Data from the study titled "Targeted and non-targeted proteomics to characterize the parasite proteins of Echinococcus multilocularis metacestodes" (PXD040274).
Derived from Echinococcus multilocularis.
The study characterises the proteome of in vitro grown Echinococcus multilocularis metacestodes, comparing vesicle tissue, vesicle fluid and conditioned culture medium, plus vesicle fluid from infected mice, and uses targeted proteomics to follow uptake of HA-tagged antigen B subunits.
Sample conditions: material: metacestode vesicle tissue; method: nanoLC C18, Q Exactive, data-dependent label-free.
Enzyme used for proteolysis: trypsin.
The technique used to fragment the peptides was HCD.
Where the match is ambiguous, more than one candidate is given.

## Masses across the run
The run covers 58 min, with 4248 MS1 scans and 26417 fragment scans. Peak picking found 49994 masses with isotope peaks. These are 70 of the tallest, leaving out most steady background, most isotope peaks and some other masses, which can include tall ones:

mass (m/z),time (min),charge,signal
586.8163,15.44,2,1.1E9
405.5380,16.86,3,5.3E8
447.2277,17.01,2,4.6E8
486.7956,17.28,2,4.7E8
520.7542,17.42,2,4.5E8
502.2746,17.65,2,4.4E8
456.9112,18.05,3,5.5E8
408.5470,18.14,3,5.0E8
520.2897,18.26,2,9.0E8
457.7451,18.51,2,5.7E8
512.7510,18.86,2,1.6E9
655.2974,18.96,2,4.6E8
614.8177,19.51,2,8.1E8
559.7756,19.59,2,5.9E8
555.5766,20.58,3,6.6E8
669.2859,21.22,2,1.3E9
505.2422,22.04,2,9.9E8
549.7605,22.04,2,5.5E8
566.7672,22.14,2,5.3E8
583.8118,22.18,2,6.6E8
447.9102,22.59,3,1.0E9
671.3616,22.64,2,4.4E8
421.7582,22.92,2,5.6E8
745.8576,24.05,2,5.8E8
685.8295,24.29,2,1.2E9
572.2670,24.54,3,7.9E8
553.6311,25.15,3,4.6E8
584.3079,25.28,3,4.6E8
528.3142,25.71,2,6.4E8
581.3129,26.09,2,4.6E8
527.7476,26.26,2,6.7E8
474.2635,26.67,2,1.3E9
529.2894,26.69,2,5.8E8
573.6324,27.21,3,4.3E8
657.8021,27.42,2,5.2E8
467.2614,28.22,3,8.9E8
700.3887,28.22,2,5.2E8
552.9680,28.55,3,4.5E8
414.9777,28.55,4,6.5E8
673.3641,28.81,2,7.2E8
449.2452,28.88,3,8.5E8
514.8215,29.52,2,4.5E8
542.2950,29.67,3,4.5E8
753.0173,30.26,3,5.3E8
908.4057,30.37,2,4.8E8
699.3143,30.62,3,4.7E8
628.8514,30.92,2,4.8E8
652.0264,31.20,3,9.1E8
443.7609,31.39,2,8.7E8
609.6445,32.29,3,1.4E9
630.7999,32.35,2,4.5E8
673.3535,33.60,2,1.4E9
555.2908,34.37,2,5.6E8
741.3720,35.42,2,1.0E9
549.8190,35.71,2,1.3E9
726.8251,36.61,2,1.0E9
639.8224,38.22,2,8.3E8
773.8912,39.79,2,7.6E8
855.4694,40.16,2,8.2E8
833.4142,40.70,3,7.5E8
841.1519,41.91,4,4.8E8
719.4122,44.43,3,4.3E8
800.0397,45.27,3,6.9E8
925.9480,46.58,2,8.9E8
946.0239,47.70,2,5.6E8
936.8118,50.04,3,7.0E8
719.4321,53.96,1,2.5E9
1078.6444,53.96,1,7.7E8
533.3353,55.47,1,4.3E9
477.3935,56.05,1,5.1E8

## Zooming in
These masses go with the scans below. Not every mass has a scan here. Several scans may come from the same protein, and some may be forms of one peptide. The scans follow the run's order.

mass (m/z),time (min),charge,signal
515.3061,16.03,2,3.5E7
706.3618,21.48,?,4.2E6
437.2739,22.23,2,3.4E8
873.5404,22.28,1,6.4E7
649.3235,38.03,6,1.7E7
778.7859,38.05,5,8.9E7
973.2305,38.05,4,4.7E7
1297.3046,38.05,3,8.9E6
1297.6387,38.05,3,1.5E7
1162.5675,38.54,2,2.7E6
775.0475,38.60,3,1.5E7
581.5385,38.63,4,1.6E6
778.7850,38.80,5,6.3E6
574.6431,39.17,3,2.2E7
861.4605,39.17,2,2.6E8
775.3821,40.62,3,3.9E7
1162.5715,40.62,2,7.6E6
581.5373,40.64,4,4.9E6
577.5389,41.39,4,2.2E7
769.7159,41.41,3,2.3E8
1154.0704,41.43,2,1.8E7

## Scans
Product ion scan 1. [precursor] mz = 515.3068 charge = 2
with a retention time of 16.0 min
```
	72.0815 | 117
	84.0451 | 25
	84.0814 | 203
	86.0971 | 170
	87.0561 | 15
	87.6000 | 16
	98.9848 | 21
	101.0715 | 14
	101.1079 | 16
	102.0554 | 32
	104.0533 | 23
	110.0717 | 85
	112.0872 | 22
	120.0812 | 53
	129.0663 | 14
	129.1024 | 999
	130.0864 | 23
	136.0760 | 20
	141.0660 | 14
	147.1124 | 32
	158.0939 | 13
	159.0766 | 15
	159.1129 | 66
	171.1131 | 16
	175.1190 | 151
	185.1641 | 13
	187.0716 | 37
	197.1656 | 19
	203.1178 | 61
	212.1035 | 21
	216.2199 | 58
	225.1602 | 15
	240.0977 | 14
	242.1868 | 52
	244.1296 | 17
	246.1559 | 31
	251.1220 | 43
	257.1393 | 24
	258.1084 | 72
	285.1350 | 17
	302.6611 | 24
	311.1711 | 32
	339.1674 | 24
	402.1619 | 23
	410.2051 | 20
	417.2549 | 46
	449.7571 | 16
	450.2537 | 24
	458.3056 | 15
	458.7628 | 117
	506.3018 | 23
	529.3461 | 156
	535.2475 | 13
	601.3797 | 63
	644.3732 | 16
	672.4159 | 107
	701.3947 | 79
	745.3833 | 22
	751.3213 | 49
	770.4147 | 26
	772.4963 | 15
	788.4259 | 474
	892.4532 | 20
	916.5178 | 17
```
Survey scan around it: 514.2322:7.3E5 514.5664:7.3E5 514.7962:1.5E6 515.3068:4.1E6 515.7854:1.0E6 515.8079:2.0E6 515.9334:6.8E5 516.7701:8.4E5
Peak annotations:
mz,ion
175.12,y1 +R
458.31,y4 +AIV
529.35,y5 +A
644.37,y6 +D
701.39,y7 +G
788.43,y8 +S
916.52,y9 +K
458.76,y9^2
242.19,b2 +IK
158.09,y1-17
770.41,y8-18
449.76,y9-18^2
450.25,y9-17^2
225.16,b2-17
506.30,parent-18^2
258.11,DAA internal
72.08,immonium V
84.08,immonium K-17
86.10,immonium L/I
101.11,immonium K
112.09,immonium R-17
Rank 1: IKSGDAAIVR [0.99]
Source protein: Elongation factor 1-alpha (EmuJ_000982200, A0A068YIV7)

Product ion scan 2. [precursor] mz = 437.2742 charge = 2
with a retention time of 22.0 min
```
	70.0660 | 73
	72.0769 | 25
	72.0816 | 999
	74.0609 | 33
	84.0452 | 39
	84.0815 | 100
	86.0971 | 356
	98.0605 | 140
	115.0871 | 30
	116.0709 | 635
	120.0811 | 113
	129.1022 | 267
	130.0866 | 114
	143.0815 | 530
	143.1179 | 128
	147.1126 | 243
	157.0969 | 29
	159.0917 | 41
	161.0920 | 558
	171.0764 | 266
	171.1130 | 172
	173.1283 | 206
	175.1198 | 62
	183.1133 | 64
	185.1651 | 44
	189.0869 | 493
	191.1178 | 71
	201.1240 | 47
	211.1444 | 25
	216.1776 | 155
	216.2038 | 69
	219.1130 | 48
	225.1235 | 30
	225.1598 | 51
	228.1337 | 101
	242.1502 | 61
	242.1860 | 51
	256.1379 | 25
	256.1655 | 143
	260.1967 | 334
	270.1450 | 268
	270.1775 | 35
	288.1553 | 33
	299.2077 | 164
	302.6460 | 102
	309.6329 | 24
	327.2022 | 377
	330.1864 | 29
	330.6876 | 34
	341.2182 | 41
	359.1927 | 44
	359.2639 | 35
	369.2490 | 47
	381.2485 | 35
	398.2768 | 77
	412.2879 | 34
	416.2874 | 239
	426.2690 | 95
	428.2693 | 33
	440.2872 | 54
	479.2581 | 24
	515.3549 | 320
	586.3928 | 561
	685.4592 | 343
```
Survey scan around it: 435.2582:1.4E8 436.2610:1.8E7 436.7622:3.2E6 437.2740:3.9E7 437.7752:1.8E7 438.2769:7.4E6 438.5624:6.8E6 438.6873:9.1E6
Peak annotations:
mz,ion
147.11,y1 +K
260.20,y2 +I
359.26,y3 +V
416.29,y4 +G
515.35,y5 +V
586.39,y6 +A
685.46,y7 +V
189.09,b2 +ST
288.16,b3 +V
359.19,b4 +A
129.10,y1-18
130.09,y1-17
242.19,y2-18
398.28,y4-18
171.08,b2-18
270.15,b3-18
161.09,a2
428.27,parent-18^2
143.12,VA-28 internal
157.10,VG internal
171.11,VA internal
173.13,TV-28 internal
183.11,TV-18 internal
201.12,TV internal
228.13,AVG internal
256.17,VGV internal
327.20,VAVG internal
369.25,VGVI internal
72.08,immonium V
74.06,immonium T
84.08,immonium K-17
86.10,immonium L/I
Rank 1: STVAVGVIK [0.99]
Source protein: Elongation factor 1-alpha (EmuJ_000982200, A0A068YIV7)

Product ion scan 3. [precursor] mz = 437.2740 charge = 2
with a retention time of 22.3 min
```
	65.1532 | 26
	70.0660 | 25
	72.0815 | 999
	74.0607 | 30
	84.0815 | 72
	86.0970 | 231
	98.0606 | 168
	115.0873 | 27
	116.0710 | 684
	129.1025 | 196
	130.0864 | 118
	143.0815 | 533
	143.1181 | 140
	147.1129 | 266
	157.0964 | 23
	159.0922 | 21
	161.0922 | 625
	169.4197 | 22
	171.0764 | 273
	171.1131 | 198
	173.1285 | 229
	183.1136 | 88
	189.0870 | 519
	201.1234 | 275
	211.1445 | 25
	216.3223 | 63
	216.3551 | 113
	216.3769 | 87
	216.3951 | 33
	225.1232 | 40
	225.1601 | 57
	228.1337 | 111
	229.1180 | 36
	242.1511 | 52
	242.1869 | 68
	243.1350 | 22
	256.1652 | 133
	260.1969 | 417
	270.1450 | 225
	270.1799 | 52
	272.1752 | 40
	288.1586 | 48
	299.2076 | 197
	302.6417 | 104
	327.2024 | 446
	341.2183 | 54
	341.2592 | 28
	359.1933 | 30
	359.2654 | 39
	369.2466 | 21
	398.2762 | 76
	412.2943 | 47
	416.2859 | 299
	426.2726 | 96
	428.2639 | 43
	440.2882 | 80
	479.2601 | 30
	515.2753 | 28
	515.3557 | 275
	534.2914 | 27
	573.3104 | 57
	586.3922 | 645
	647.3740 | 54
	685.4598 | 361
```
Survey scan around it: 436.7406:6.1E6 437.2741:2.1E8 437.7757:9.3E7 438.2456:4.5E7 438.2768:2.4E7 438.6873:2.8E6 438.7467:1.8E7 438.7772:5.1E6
The same precursor as scan 2 and at about the same time. Shared peaks include that scan's b4, y1, y2, y3, y4, y5, y6 and y7.
Peak annotations:
mz,ion
147.11,y1 +K
260.20,y2 +I
359.27,y3 +V
416.29,y4 +G
515.36,y5 +V
586.39,y6 +A
685.46,y7 +V
189.09,b2 +ST
288.16,b3 +V
359.19,b4 +A
129.10,y1-18
130.09,y1-17
242.19,y2-18
398.28,y4-18
171.08,b2-18
270.15,b3-18
161.09,a2
428.26,parent-18^2
143.12,VA-28 internal
157.10,VG internal
171.11,VA internal
173.13,TV-28 internal
183.11,TV-18 internal
201.12,TV internal
228.13,AVG internal
256.17,VGV internal
270.18,VAV internal
327.20,VAVG internal
369.25,VGVI internal
72.08,immonium V
74.06,immonium T
84.08,immonium K-17
86.10,immonium L/I
Rank 1: STVAVGVIK [0.99]
Source protein: Elongation factor 1-alpha (EmuJ_000982200, A0A068YIV7)

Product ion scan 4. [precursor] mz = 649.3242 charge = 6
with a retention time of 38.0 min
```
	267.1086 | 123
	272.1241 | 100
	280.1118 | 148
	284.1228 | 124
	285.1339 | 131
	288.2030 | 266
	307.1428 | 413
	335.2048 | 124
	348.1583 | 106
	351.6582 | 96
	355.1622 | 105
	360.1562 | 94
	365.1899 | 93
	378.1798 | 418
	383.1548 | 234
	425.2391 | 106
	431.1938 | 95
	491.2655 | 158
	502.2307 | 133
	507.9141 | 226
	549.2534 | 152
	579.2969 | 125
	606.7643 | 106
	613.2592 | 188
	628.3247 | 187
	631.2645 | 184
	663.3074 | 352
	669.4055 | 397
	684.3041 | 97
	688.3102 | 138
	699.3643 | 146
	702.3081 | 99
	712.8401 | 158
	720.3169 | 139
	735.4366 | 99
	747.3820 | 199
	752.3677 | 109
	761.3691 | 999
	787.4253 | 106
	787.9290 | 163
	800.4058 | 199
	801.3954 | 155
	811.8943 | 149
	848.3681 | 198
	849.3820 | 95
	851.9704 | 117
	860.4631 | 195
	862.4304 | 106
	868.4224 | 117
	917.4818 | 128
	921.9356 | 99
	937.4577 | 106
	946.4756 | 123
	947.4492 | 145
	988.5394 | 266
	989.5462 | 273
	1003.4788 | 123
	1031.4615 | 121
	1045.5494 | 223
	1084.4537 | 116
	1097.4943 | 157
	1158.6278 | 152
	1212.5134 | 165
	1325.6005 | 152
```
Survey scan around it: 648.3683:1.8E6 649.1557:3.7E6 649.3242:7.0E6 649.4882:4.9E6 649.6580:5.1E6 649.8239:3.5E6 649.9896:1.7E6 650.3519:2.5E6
Peak annotations:
mz,ion
307.14,y2 +C[Carbamidomethyl]K
378.18,y3 +A
491.27,y4 +I
628.32,y5 +H
699.36,y6 +A
800.41,y7 +T
937.46,y8 +H
1097.49,y9 +C[Carbamidomethyl]
549.25,y9^2
1212.51,y10 +D
606.76,y10^2
1325.60,y11 +L
663.31,y11^2
712.84,y12^2 +V
761.37,y13^2 +P
507.91,y13^3
811.89,y14^2 +T
921.94,y16^2 +GY
272.12,b3 +EAA
720.32,b7
848.37,b8 +Q
947.45,b9 +V
752.37,y13-18^2
383.15,b4-18
631.26,b6-18
702.31,b7-18
284.12,PGE internal
365.19,LNH internal
425.24,PVLD internal
Rank 1: EAAEFTAQVIVLNHPGEIGAGYTPVLDC[Carbamidomethyl]HTAHIAC[Carbamidomethyl]K selected as M+1 [0.95]
Source protein: Elongation factor 1-alpha (EmuJ_000982200, A0A068YIV7)

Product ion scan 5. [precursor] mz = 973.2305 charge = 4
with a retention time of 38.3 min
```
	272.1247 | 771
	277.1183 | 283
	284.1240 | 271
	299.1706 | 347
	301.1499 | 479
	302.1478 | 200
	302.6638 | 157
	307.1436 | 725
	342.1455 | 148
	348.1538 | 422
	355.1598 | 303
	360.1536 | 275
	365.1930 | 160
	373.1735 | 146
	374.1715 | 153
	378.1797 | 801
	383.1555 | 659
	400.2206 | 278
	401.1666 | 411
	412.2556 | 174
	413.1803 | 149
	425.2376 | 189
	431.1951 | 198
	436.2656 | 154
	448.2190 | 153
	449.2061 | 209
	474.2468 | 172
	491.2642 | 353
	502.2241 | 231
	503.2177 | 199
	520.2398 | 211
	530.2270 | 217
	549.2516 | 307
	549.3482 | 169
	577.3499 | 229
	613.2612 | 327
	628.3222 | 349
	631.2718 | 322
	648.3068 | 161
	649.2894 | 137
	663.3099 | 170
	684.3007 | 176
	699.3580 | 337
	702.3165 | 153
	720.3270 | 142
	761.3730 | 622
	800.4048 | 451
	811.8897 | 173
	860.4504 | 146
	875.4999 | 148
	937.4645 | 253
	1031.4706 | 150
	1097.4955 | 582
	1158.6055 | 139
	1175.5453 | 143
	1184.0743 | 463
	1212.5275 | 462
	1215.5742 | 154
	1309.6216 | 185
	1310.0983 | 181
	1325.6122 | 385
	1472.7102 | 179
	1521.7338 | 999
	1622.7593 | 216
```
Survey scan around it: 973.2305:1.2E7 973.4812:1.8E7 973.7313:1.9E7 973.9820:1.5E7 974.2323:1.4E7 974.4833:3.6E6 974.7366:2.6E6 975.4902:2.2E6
Peak annotations:
mz,ion
307.14,y2 +C[Carbamidomethyl]K
378.18,y3 +A
491.26,y4 +I
628.32,y5 +H
699.36,y6 +A
800.40,y7 +T
937.46,y8 +H
1097.50,y9 +C[Carbamidomethyl]
549.25,y9^2
1212.53,y10 +D
1325.61,y11 +L
663.31,y11^2
1521.73,y13 +PV
761.37,y13^2
1622.76,y14 +T
811.89,y14^2
1184.07,y22^2
1309.62,y24^2 +NH
272.12,b3 +EAA
401.17,b4 +E
649.29,b6 +FT
720.33,b7 +A
474.25,y4-17
1175.55,y22-17^2
383.16,b4-18
530.23,b5-18
631.27,b6-18
702.32,b7-18
373.17,a4
277.12,EF internal
284.12,PGE internal
299.17,AQV internal
301.15,TAQ internal
348.15,AEF internal
365.19,LNH internal
400.22,TAQV internal
412.26,AQVI internal
425.24,PVLD internal
448.22,FTAQ internal
449.21,AEFT internal
Rank 1: EAAEFTAQVIVLNHPGEIGAGYTPVLDC[Carbamidomethyl]HTAHIAC[Carbamidomethyl]K [0.99]
Source protein: Elongation factor 1-alpha (EmuJ_000982200, A0A068YIV7)

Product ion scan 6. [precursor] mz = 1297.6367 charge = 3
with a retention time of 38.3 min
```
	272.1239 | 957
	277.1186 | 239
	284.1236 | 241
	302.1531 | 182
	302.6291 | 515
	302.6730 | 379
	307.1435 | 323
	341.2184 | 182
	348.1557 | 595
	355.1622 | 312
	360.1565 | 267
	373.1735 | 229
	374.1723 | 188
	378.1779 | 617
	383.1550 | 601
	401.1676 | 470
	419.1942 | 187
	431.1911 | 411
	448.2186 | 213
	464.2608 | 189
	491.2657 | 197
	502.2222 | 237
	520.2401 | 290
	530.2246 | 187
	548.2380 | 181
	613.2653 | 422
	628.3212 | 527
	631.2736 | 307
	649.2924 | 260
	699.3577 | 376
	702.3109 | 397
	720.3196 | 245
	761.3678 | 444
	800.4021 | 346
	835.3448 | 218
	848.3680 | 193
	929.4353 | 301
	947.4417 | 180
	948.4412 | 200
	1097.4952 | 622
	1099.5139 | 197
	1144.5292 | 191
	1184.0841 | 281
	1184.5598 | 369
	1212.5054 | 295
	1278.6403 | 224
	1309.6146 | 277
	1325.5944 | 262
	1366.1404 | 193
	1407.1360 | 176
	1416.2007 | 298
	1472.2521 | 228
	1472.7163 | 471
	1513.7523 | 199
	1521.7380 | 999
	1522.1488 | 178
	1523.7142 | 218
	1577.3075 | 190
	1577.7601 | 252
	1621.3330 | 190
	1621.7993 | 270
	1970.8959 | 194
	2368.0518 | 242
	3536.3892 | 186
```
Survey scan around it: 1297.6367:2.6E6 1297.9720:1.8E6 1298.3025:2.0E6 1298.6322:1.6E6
Peak annotations:
mz,ion
307.14,y2 +C[Carbamidomethyl]K
378.18,y3 +A
491.27,y4 +I
628.32,y5 +H
699.36,y6 +A
800.40,y7 +T
1097.50,y9 +C[Carbamidomethyl]H
1212.51,y10 +D
1325.59,y11 +L
1521.74,y13 +PV
761.37,y13^2
1970.90,y18
1184.08,y22^2
1309.61,y24^2 +NH
1366.14,y25^2 +L
1472.25,y27^2 +IV
1621.33,y30^2 +AQV
272.12,b3 +EAA
401.17,b4 +E
548.24,b5 +F
649.29,b6 +T
720.32,b7 +A
848.37,b8 +Q
947.44,b9 +V
948.44,y17-18^2
1577.31,y29-17^2
383.16,b4-18
530.22,b5-18
631.27,b6-18
702.31,b7-18
929.44,b9-18
373.17,a4
520.24,a5
277.12,EF internal
284.12,PGE internal
341.22,QVI internal
348.16,AEF internal
419.19,AAEF internal
448.22,FTAQ internal
464.26,VLNH internal
Rank 1: EAAEFTAQVIVLNHPGEIGAGYTPVLDC[Carbamidomethyl]HTAHIAC[Carbamidomethyl]K selected as M+1 [0.98]
Source protein: Elongation factor 1-alpha (EmuJ_000982200, A0A068YIV7)

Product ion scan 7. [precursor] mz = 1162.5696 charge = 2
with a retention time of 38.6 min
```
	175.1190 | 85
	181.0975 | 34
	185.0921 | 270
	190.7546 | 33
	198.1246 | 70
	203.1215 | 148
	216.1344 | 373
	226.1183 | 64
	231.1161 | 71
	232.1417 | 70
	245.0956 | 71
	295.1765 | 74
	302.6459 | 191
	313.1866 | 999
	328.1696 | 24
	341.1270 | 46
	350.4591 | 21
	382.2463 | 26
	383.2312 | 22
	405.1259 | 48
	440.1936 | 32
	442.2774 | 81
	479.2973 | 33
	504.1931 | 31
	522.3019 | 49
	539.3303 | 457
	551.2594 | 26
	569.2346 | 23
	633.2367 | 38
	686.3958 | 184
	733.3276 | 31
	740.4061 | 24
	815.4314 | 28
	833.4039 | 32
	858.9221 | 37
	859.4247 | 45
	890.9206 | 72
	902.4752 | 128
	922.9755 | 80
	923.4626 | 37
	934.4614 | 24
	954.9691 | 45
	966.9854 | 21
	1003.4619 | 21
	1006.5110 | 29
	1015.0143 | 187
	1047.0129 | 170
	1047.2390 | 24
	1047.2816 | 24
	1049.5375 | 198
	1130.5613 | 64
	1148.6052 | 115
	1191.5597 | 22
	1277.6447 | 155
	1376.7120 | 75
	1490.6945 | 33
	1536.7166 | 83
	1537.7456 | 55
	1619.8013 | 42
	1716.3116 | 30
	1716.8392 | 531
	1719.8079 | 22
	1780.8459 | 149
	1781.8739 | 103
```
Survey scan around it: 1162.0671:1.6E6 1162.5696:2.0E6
Peak annotations:
mz,ion
175.12,y1 +R
232.14,y2 +G
442.28,y4 +PL
539.33,y5 +P
686.40,y6 +F
815.43,y7 +E
902.48,y8 +S
1049.54,y9 +F
1148.61,y10 +V
1277.64,y11 +E
1376.71,y12 +V
1780.85,y15 +PM[Oxidation]C[Carbamidomethyl]
890.92,y15^2
954.97,y16^2 +K
1047.01,y18^2 +PS
231.12,b2 +MV
328.17,b3 +P
522.30,y5-17
833.40,y14-18^2
1716.84,y15-64
858.92,y15-64^2
922.98,y16-64^2
1015.01,y18-64^2
1490.69,b13-18
203.12,a2
295.18,PSK-18 internal
313.19,PSK internal
405.13,PM[Oxidation]C[Carbamidomethyl] internal
504.19,PM[Oxidation]C[Carbamidomethyl]V internal
633.24,PM[Oxidation]C[Carbamidomethyl]VE internal
859.42,y15-64^2 iso1
Rank 1: MVPSKPM[Oxidation]C[Carbamidomethyl]VEVFSEFPPLGR selected as M+1 [0.99]
Source protein: Elongation factor 1-alpha (EmuJ_000982200, A0A068YIV7)

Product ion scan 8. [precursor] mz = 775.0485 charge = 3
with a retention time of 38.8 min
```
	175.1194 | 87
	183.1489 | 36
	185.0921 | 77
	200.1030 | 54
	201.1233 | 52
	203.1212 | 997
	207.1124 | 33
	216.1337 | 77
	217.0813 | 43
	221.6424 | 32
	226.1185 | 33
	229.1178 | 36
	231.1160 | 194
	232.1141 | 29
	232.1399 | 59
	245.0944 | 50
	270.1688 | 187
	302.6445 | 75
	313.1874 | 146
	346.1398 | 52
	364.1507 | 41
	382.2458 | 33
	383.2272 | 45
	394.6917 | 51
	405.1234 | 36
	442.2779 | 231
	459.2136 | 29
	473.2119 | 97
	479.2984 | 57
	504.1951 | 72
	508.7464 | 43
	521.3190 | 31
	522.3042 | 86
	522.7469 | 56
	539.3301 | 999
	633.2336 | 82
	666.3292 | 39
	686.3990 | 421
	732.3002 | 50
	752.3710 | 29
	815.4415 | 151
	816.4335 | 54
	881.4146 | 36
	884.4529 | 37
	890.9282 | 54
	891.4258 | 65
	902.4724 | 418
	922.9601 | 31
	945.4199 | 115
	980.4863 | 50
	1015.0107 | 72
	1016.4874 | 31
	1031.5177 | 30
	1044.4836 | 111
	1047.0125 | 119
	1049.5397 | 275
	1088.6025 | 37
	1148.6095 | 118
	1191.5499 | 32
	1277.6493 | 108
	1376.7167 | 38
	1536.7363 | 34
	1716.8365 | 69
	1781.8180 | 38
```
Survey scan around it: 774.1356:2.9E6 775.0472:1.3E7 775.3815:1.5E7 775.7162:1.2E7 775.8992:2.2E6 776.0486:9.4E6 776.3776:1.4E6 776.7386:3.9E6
Peak annotations:
mz,ion
175.12,y1 +R
232.14,y2 +G
442.28,y4 +PL
221.64,y4^2
539.33,y5 +P
270.17,y5^2
686.40,y6 +F
815.44,y7 +E
902.47,y8 +S
1049.54,y9 +F
1148.61,y10 +V
1277.65,y11 +E
1376.72,y12 +V
890.93,y15^2 +PM[Oxidation]C[Carbamidomethyl]
1047.01,y18^2 +PSK
231.12,b2 +MV
522.30,y5-17
1716.84,y15-64
1015.01,y18-64^2
203.12,a2
185.09,PS internal
201.12,VE-28 internal
216.13,SK internal
217.08,SE internal
229.12,VE internal
245.09,PM[Oxidation] internal
313.19,PSK internal
346.14,FSE-18 internal
364.15,FSE internal
405.12,PM[Oxidation]C[Carbamidomethyl] internal
504.20,PM[Oxidation]C[Carbamidomethyl]V internal
633.23,PM[Oxidation]C[Carbamidomethyl]VE internal
732.30,PM[Oxidation]C[Carbamidomethyl]VEV internal
891.43,y15^2 iso1
Rank 1: MVPSKPM[Oxidation]C[Carbamidomethyl]VEVFSEFPPLGR [0.99]
Source protein: Elongation factor 1-alpha (EmuJ_000982200, A0A068YIV7)

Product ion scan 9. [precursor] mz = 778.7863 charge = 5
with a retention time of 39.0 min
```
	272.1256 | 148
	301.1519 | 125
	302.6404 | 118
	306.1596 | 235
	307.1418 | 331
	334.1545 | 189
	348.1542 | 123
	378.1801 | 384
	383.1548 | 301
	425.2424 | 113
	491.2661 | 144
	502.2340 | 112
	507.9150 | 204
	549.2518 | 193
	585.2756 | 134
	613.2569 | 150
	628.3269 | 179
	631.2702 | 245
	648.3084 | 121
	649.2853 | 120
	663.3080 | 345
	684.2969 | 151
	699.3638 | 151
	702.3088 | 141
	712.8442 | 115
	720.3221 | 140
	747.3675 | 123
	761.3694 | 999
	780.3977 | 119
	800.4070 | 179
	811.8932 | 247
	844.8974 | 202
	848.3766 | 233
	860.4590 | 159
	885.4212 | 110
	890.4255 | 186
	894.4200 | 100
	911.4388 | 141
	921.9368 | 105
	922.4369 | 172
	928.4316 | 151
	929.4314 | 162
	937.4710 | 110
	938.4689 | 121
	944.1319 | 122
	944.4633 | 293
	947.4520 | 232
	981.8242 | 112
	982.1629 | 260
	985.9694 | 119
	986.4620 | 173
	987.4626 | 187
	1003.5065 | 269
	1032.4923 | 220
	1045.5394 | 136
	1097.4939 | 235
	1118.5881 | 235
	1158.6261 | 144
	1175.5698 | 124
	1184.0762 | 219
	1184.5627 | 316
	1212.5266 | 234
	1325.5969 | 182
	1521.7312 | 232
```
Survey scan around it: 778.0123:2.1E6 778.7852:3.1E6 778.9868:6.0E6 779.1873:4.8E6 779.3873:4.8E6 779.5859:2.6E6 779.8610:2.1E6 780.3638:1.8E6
The same neutral mass as scan 5, at another charge. The peaks in common include scan 5's y9^2, y10, y11, y11^2, y13, y13^2, y14^2 and y22^2.
Peak annotations:
mz,ion
307.14,y2 +C[Carbamidomethyl]K
378.18,y3 +A
491.27,y4 +I
628.33,y5 +H
699.36,y6 +A
800.41,y7 +T
937.47,y8 +H
1097.49,y9 +C[Carbamidomethyl]
549.25,y9^2
1212.53,y10 +D
1325.60,y11 +L
663.31,y11^2
712.84,y12^2 +V
1521.73,y13 +P
761.37,y13^2
507.92,y13^3
811.89,y14^2 +T
921.94,y16^2 +GY
985.97,y18^2 +GA
1184.08,y22^2
944.13,y26^3
981.82,y27^3 +I
272.13,b3 +EAA
649.29,b6 +EFT
720.32,b7 +A
848.38,b8 +Q
947.45,b9 +V
1175.57,y22-17^2
383.15,b4-18
631.27,b6-18
702.31,b7-18
929.43,b9-18
301.15,TAQ internal
348.15,AEF internal
425.24,PVLD internal
922.44,y16^2 iso1
938.47,y8 iso1
944.46,y26^3 iso1
982.16,y27^3 iso1
Rank 1: EAAEFTAQVIVLNHPGEIGAGYTPVLDC[Carbamidomethyl]HTAHIAC[Carbamidomethyl]K [0.99]
Source protein: Elongation factor 1-alpha (EmuJ_000982200, A0A068YIV7)

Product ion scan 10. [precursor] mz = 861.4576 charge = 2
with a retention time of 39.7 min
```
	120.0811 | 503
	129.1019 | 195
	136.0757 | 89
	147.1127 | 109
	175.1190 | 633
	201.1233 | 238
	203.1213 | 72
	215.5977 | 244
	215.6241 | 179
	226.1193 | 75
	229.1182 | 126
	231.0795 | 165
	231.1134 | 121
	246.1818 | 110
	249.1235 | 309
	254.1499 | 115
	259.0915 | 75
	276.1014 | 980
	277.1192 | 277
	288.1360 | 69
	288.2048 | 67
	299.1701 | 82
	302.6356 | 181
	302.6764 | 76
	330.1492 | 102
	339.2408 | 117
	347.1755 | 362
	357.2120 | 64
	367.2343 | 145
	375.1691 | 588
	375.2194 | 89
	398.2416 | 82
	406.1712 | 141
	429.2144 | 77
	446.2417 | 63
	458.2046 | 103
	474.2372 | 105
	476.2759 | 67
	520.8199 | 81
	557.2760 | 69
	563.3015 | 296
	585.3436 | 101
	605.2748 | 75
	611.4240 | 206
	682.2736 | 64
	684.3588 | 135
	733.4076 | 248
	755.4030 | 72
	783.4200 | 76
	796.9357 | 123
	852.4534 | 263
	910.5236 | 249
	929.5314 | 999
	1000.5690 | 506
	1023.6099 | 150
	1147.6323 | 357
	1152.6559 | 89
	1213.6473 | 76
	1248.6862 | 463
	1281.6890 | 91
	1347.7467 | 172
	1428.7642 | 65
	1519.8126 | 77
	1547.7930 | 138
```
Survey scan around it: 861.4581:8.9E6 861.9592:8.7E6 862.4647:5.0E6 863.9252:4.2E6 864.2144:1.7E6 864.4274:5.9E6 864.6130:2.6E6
Peak annotations:
mz,ion
147.11,y1 +K
246.18,y2 +V
375.22,y3 +E
476.28,y4 +T
563.30,y5 +S
733.41,y7 +GI
929.53,y9 +PV
1000.57,y10 +A
1147.63,y11 +F
1248.69,y12 +T
1347.75,y13 +V
276.10,b3 +SGM
375.17,b4 +V
474.24,b5 +V
129.10,y1-18
357.21,y3-18
557.28,b6-18
347.18,a4
446.24,a5
852.45,parent-18^2
201.12,VT internal
229.12,EV internal
231.11,TF-18 internal
249.12,TF internal
254.15,PVG internal
288.14,GMV internal
367.23,PVGI internal
120.08,immonium F
Rank 1: SGMVVTFAPVGISTEVK [0.99]
Source protein: Elongation factor 1-alpha (EmuJ_000982200, A0A068YIV7)

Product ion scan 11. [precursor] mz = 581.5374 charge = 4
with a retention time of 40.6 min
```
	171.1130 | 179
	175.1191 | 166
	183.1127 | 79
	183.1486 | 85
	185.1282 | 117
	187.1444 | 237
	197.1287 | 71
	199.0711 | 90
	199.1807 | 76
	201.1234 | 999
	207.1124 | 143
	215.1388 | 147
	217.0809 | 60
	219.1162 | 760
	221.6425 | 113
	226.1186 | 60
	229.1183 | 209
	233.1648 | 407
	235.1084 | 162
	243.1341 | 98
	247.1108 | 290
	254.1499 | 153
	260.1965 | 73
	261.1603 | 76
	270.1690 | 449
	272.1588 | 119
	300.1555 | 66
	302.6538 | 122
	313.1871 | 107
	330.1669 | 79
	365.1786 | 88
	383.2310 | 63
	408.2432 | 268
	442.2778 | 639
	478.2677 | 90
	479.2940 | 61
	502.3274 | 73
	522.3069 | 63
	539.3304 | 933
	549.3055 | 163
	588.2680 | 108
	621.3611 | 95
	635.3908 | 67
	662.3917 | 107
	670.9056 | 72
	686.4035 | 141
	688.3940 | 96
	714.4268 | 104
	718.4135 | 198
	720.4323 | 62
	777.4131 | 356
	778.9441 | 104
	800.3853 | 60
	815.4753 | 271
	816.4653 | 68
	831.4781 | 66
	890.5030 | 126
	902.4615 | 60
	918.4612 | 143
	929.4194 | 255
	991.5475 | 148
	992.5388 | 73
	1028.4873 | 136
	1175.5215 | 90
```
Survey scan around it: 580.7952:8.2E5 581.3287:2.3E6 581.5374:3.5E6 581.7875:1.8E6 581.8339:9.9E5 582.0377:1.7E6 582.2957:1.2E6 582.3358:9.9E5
Same neutral mass as scan 8, at another charge, but 2 min later. A modification may sit on another residue here, which would move the fragments between the two sites. Shared peaks include that scan's y1, y4, y4^2, y5, y5^2 and y6.
Peak annotations:
mz,ion
175.12,y1 +R
442.28,y4 +PLG
221.64,y4^2
539.33,y5 +P
270.17,y5^2
686.40,y6 +F
247.11,b2 +M[Oxidation]V
1175.52,b10
588.27,b10^2
522.31,y5-17
183.11,b2-64
219.12,a2
313.19,PSK internal
Rank 1: M[Oxidation]VPSKPMC[Carbamidomethyl]VEVFSEFPPLGR [0.75]; MVPSKPM[Oxidation]C[Carbamidomethyl]VEVFSEFPPLGR [0.10]
The doubt is over which residue is modified.
Source protein: Elongation factor 1-alpha (EmuJ_000982200, A0A068YIV7)

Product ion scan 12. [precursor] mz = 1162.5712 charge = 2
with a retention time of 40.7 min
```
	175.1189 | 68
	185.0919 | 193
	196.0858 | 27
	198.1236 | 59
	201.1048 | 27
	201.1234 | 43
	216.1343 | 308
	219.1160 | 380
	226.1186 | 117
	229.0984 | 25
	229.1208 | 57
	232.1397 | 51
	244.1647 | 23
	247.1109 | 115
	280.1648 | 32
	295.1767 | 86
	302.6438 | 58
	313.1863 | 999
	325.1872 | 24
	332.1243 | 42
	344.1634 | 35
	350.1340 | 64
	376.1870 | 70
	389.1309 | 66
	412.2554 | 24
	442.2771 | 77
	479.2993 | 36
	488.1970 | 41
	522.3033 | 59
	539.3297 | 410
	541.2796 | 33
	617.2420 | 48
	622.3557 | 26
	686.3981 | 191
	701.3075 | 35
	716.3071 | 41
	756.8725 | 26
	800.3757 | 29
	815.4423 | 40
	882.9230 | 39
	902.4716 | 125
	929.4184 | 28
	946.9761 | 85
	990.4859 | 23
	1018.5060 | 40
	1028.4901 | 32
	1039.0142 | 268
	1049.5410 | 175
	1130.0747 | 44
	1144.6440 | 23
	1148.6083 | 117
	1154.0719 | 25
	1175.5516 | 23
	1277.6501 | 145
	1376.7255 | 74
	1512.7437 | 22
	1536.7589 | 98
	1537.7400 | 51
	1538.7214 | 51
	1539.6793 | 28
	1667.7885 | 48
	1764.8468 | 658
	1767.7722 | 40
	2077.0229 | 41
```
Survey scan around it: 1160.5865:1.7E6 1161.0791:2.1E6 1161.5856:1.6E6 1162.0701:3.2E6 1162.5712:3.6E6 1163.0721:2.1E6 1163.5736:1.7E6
Peak annotations:
mz,ion
175.12,y1 +R
232.14,y2 +G
442.28,y4 +PL
539.33,y5 +P
686.40,y6 +F
815.44,y7 +E
902.47,y8 +S
1049.54,y9 +F
1148.61,y10 +V
1277.65,y11 +E
1376.73,y12 +V
1536.76,y13 +C[Carbamidomethyl]
1667.79,y14 +M
1764.85,y15 +P
882.92,y15^2
946.98,y16^2 +K
990.49,y17^2 +S
2077.02,y18 +P
1039.01,y18^2
247.11,b2 +M[Oxidation]V
344.16,b3 +P
522.30,y5-17
229.10,b2-18
280.16,b3-64
541.28,b5-18
1767.77,b15-17
219.12,a2
1130.07,parent-64^2
185.09,PS internal
198.12,SK-18 internal
216.13,SK internal
295.18,PSK-18 internal
313.19,PSK internal
376.19,EVF internal
389.13,PMC[Carbamidomethyl] internal
412.26,VPSK internal
488.20,PMC[Carbamidomethyl]V internal
617.24,PMC[Carbamidomethyl]VE internal
701.31,PSKPMC[Carbamidomethyl] internal
716.31,PMC[Carbamidomethyl]VEV internal
Rank 1: M[Oxidation]VPSKPMC[Carbamidomethyl]VEVFSEFPPLGR selected as M+1 [0.99]
Source protein: Elongation factor 1-alpha (EmuJ_000982200, A0A068YIV7)

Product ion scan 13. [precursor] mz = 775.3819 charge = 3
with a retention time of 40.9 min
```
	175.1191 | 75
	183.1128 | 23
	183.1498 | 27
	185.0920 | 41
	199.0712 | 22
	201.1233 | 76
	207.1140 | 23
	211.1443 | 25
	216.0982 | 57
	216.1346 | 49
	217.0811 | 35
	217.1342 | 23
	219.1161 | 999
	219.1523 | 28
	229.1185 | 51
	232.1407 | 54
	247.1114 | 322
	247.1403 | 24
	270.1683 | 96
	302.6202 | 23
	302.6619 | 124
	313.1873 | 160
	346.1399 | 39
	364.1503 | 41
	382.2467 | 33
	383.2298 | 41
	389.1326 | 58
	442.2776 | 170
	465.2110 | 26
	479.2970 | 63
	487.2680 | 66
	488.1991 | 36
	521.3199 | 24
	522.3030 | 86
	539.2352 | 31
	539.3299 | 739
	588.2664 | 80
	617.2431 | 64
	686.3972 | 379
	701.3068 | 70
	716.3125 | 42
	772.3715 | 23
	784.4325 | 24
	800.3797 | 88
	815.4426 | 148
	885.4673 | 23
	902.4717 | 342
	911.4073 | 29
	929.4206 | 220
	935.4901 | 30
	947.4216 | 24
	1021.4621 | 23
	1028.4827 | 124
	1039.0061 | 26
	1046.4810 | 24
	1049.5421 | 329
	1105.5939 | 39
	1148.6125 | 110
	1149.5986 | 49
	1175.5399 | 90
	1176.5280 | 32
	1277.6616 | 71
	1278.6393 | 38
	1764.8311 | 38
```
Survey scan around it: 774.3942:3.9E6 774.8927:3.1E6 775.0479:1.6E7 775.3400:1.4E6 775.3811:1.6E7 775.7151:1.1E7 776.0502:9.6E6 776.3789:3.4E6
Peak annotations:
mz,ion
175.12,y1 +R
232.14,y2 +G
442.28,y4 +PL
539.33,y5 +P
270.17,y5^2
686.40,y6 +F
815.44,y7 +E
902.47,y8 +S
1049.54,y9 +F
1148.61,y10 +V
1277.66,y11 +E
1764.83,y15
1039.01,y18^2 +PSK
247.11,b2 +M[Oxidation]V
947.42,b8
1046.48,b9 +V
1175.54,b10 +E
588.27,b10^2
522.30,y5-17
183.11,b2-64
465.21,b8-18^2
1028.48,b9-18
219.12,a2
183.15,PL-28 internal
185.09,PS internal
199.07,SE-18 internal
201.12,VE-28 internal
211.14,PL internal
216.13,SK internal
217.08,SE internal
229.12,VE internal
313.19,PSK internal
346.14,FSE-18 internal
364.15,FSE internal
389.13,PMC[Carbamidomethyl] internal
488.20,PMC[Carbamidomethyl]V internal
617.24,PMC[Carbamidomethyl]VE internal
701.31,PSKPMC[Carbamidomethyl] internal
716.31,PMC[Carbamidomethyl]VEV internal
Rank 1: M[Oxidation]VPSKPMC[Carbamidomethyl]VEVFSEFPPLGR selected as M+1 [0.99]
Source protein: Elongation factor 1-alpha (EmuJ_000982200, A0A068YIV7)

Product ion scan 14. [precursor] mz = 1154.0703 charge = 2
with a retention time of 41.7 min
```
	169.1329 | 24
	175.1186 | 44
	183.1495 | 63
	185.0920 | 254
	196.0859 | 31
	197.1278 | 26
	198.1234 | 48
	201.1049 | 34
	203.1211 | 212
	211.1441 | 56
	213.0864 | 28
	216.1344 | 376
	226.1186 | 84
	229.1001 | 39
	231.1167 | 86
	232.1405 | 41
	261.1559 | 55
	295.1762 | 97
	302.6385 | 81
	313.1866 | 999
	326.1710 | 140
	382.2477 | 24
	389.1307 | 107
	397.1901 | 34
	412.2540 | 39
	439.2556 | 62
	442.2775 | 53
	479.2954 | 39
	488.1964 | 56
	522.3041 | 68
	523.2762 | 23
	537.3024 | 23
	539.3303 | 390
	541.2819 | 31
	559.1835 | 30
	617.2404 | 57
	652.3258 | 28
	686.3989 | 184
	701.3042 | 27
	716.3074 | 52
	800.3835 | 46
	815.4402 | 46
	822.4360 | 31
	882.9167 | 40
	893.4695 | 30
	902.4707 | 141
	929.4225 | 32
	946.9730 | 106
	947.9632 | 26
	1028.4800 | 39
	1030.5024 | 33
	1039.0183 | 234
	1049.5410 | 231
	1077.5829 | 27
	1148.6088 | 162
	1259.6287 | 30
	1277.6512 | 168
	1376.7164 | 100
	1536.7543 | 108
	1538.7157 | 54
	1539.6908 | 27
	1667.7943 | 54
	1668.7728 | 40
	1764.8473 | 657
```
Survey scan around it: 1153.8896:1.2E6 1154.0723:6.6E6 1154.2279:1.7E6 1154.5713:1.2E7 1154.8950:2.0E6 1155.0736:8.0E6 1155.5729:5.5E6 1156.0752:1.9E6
Relative to scan 8, the neutral mass is about 16.00 Da lighter. Shared peaks include scan 8's y5, y6, y7, y8, y9, y10, y11 and y12. Moved by the same mass, divided by the ion's charge: scan 8's y18^2 to 1039.02.
Peak annotations:
mz,ion
175.12,y1 +R
232.14,y2 +G
442.28,y4 +PL
539.33,y5 +P
686.40,y6 +F
815.44,y7 +E
902.47,y8 +S
1049.54,y9 +F
1148.61,y10 +V
1277.65,y11 +E
1376.72,y12 +V
1536.75,y13 +C[Carbamidomethyl]
1667.79,y14 +M
1764.85,y15 +P
946.97,y16^2 +K
1039.02,y18^2 +PS
231.12,b2 +MV
522.30,y5-17
397.19,b4-18
203.12,a2
169.13,VP-28 internal
183.15,PL-28 internal
185.09,PS internal
197.13,VP internal
198.12,SK-18 internal
201.10,PM-28 internal
211.14,PL internal
216.13,SK internal
229.10,PM internal
295.18,PSK-18 internal
313.19,PSK internal
389.13,PMC[Carbamidomethyl] internal
412.25,VPSK internal
488.20,PMC[Carbamidomethyl]V internal
541.28,PSKPM internal
617.24,PMC[Carbamidomethyl]VE internal
716.31,PMC[Carbamidomethyl]VEV internal
Rank 1: MVPSKPMC[Carbamidomethyl]VEVFSEFPPLGR [0.99]
Source protein: Elongation factor 1-alpha (EmuJ_000982200, A0A068YIV7)

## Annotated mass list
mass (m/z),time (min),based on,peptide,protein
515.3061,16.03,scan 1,IKSGDAAIVR,Elongation factor 1-alpha (A0A068YIV7)
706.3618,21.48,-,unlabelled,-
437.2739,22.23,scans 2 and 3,STVAVGVIK,Elongation factor 1-alpha (A0A068YIV7)
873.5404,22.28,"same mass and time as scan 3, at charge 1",STVAVGVIK,Elongation factor 1-alpha (A0A068YIV7)
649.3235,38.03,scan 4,EAAEFTAQVIVLNHPGEIGAGYTPVLDC[Carbamidomethyl]HTAHIAC[Carbamidomethyl]K selected as M+1,Elongation factor 1-alpha (A0A068YIV7)
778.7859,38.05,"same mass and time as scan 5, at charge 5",EAAEFTAQVIVLNHPGEIGAGYTPVLDC[Carbamidomethyl]HTAHIAC[Carbamidomethyl]K,Elongation factor 1-alpha (A0A068YIV7)
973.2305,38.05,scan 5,EAAEFTAQVIVLNHPGEIGAGYTPVLDC[Carbamidomethyl]HTAHIAC[Carbamidomethyl]K,Elongation factor 1-alpha (A0A068YIV7)
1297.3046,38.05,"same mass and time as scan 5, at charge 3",EAAEFTAQVIVLNHPGEIGAGYTPVLDC[Carbamidomethyl]HTAHIAC[Carbamidomethyl]K,Elongation factor 1-alpha (A0A068YIV7)
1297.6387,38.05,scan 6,EAAEFTAQVIVLNHPGEIGAGYTPVLDC[Carbamidomethyl]HTAHIAC[Carbamidomethyl]K selected as M+1,Elongation factor 1-alpha (A0A068YIV7)
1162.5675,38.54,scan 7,MVPSKPM[Oxidation]C[Carbamidomethyl]VEVFSEFPPLGR selected as M+1,Elongation factor 1-alpha (A0A068YIV7)
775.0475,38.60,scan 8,MVPSKPM[Oxidation]C[Carbamidomethyl]VEVFSEFPPLGR,Elongation factor 1-alpha (A0A068YIV7)
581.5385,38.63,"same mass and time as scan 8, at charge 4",MVPSKPM[Oxidation]C[Carbamidomethyl]VEVFSEFPPLGR,Elongation factor 1-alpha (A0A068YIV7)
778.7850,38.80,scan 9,EAAEFTAQVIVLNHPGEIGAGYTPVLDC[Carbamidomethyl]HTAHIAC[Carbamidomethyl]K,Elongation factor 1-alpha (A0A068YIV7)
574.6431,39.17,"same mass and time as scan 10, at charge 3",SGMVVTFAPVGISTEVK,Elongation factor 1-alpha (A0A068YIV7)
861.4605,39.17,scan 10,SGMVVTFAPVGISTEVK,Elongation factor 1-alpha (A0A068YIV7)
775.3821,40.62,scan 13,M[Oxidation]VPSKPMC[Carbamidomethyl]VEVFSEFPPLGR selected as M+1,Elongation factor 1-alpha (A0A068YIV7)
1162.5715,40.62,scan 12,M[Oxidation]VPSKPMC[Carbamidomethyl]VEVFSEFPPLGR selected as M+1,Elongation factor 1-alpha (A0A068YIV7)
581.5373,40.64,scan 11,M[Oxidation]VPSKPMC[Carbamidomethyl]VEVFSEFPPLGR (site uncertain),Elongation factor 1-alpha (A0A068YIV7)
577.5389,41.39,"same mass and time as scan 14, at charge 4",MVPSKPMC[Carbamidomethyl]VEVFSEFPPLGR,Elongation factor 1-alpha (A0A068YIV7)
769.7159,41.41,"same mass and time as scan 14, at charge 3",MVPSKPMC[Carbamidomethyl]VEVFSEFPPLGR,Elongation factor 1-alpha (A0A068YIV7)
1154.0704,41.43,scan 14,MVPSKPMC[Carbamidomethyl]VEVFSEFPPLGR,Elongation factor 1-alpha (A0A068YIV7)

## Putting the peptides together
- Scans 1, 2, 3, 4, 5, 6, 7, 8, 9, 10, 11, 12, 13 and 14: 5 peptides of Elongation factor 1-alpha (EmuJ_000982200, A0A068YIV7). These scans cover residues 287-303, 349-384, 407-436 and 444-452 of its 475 residues.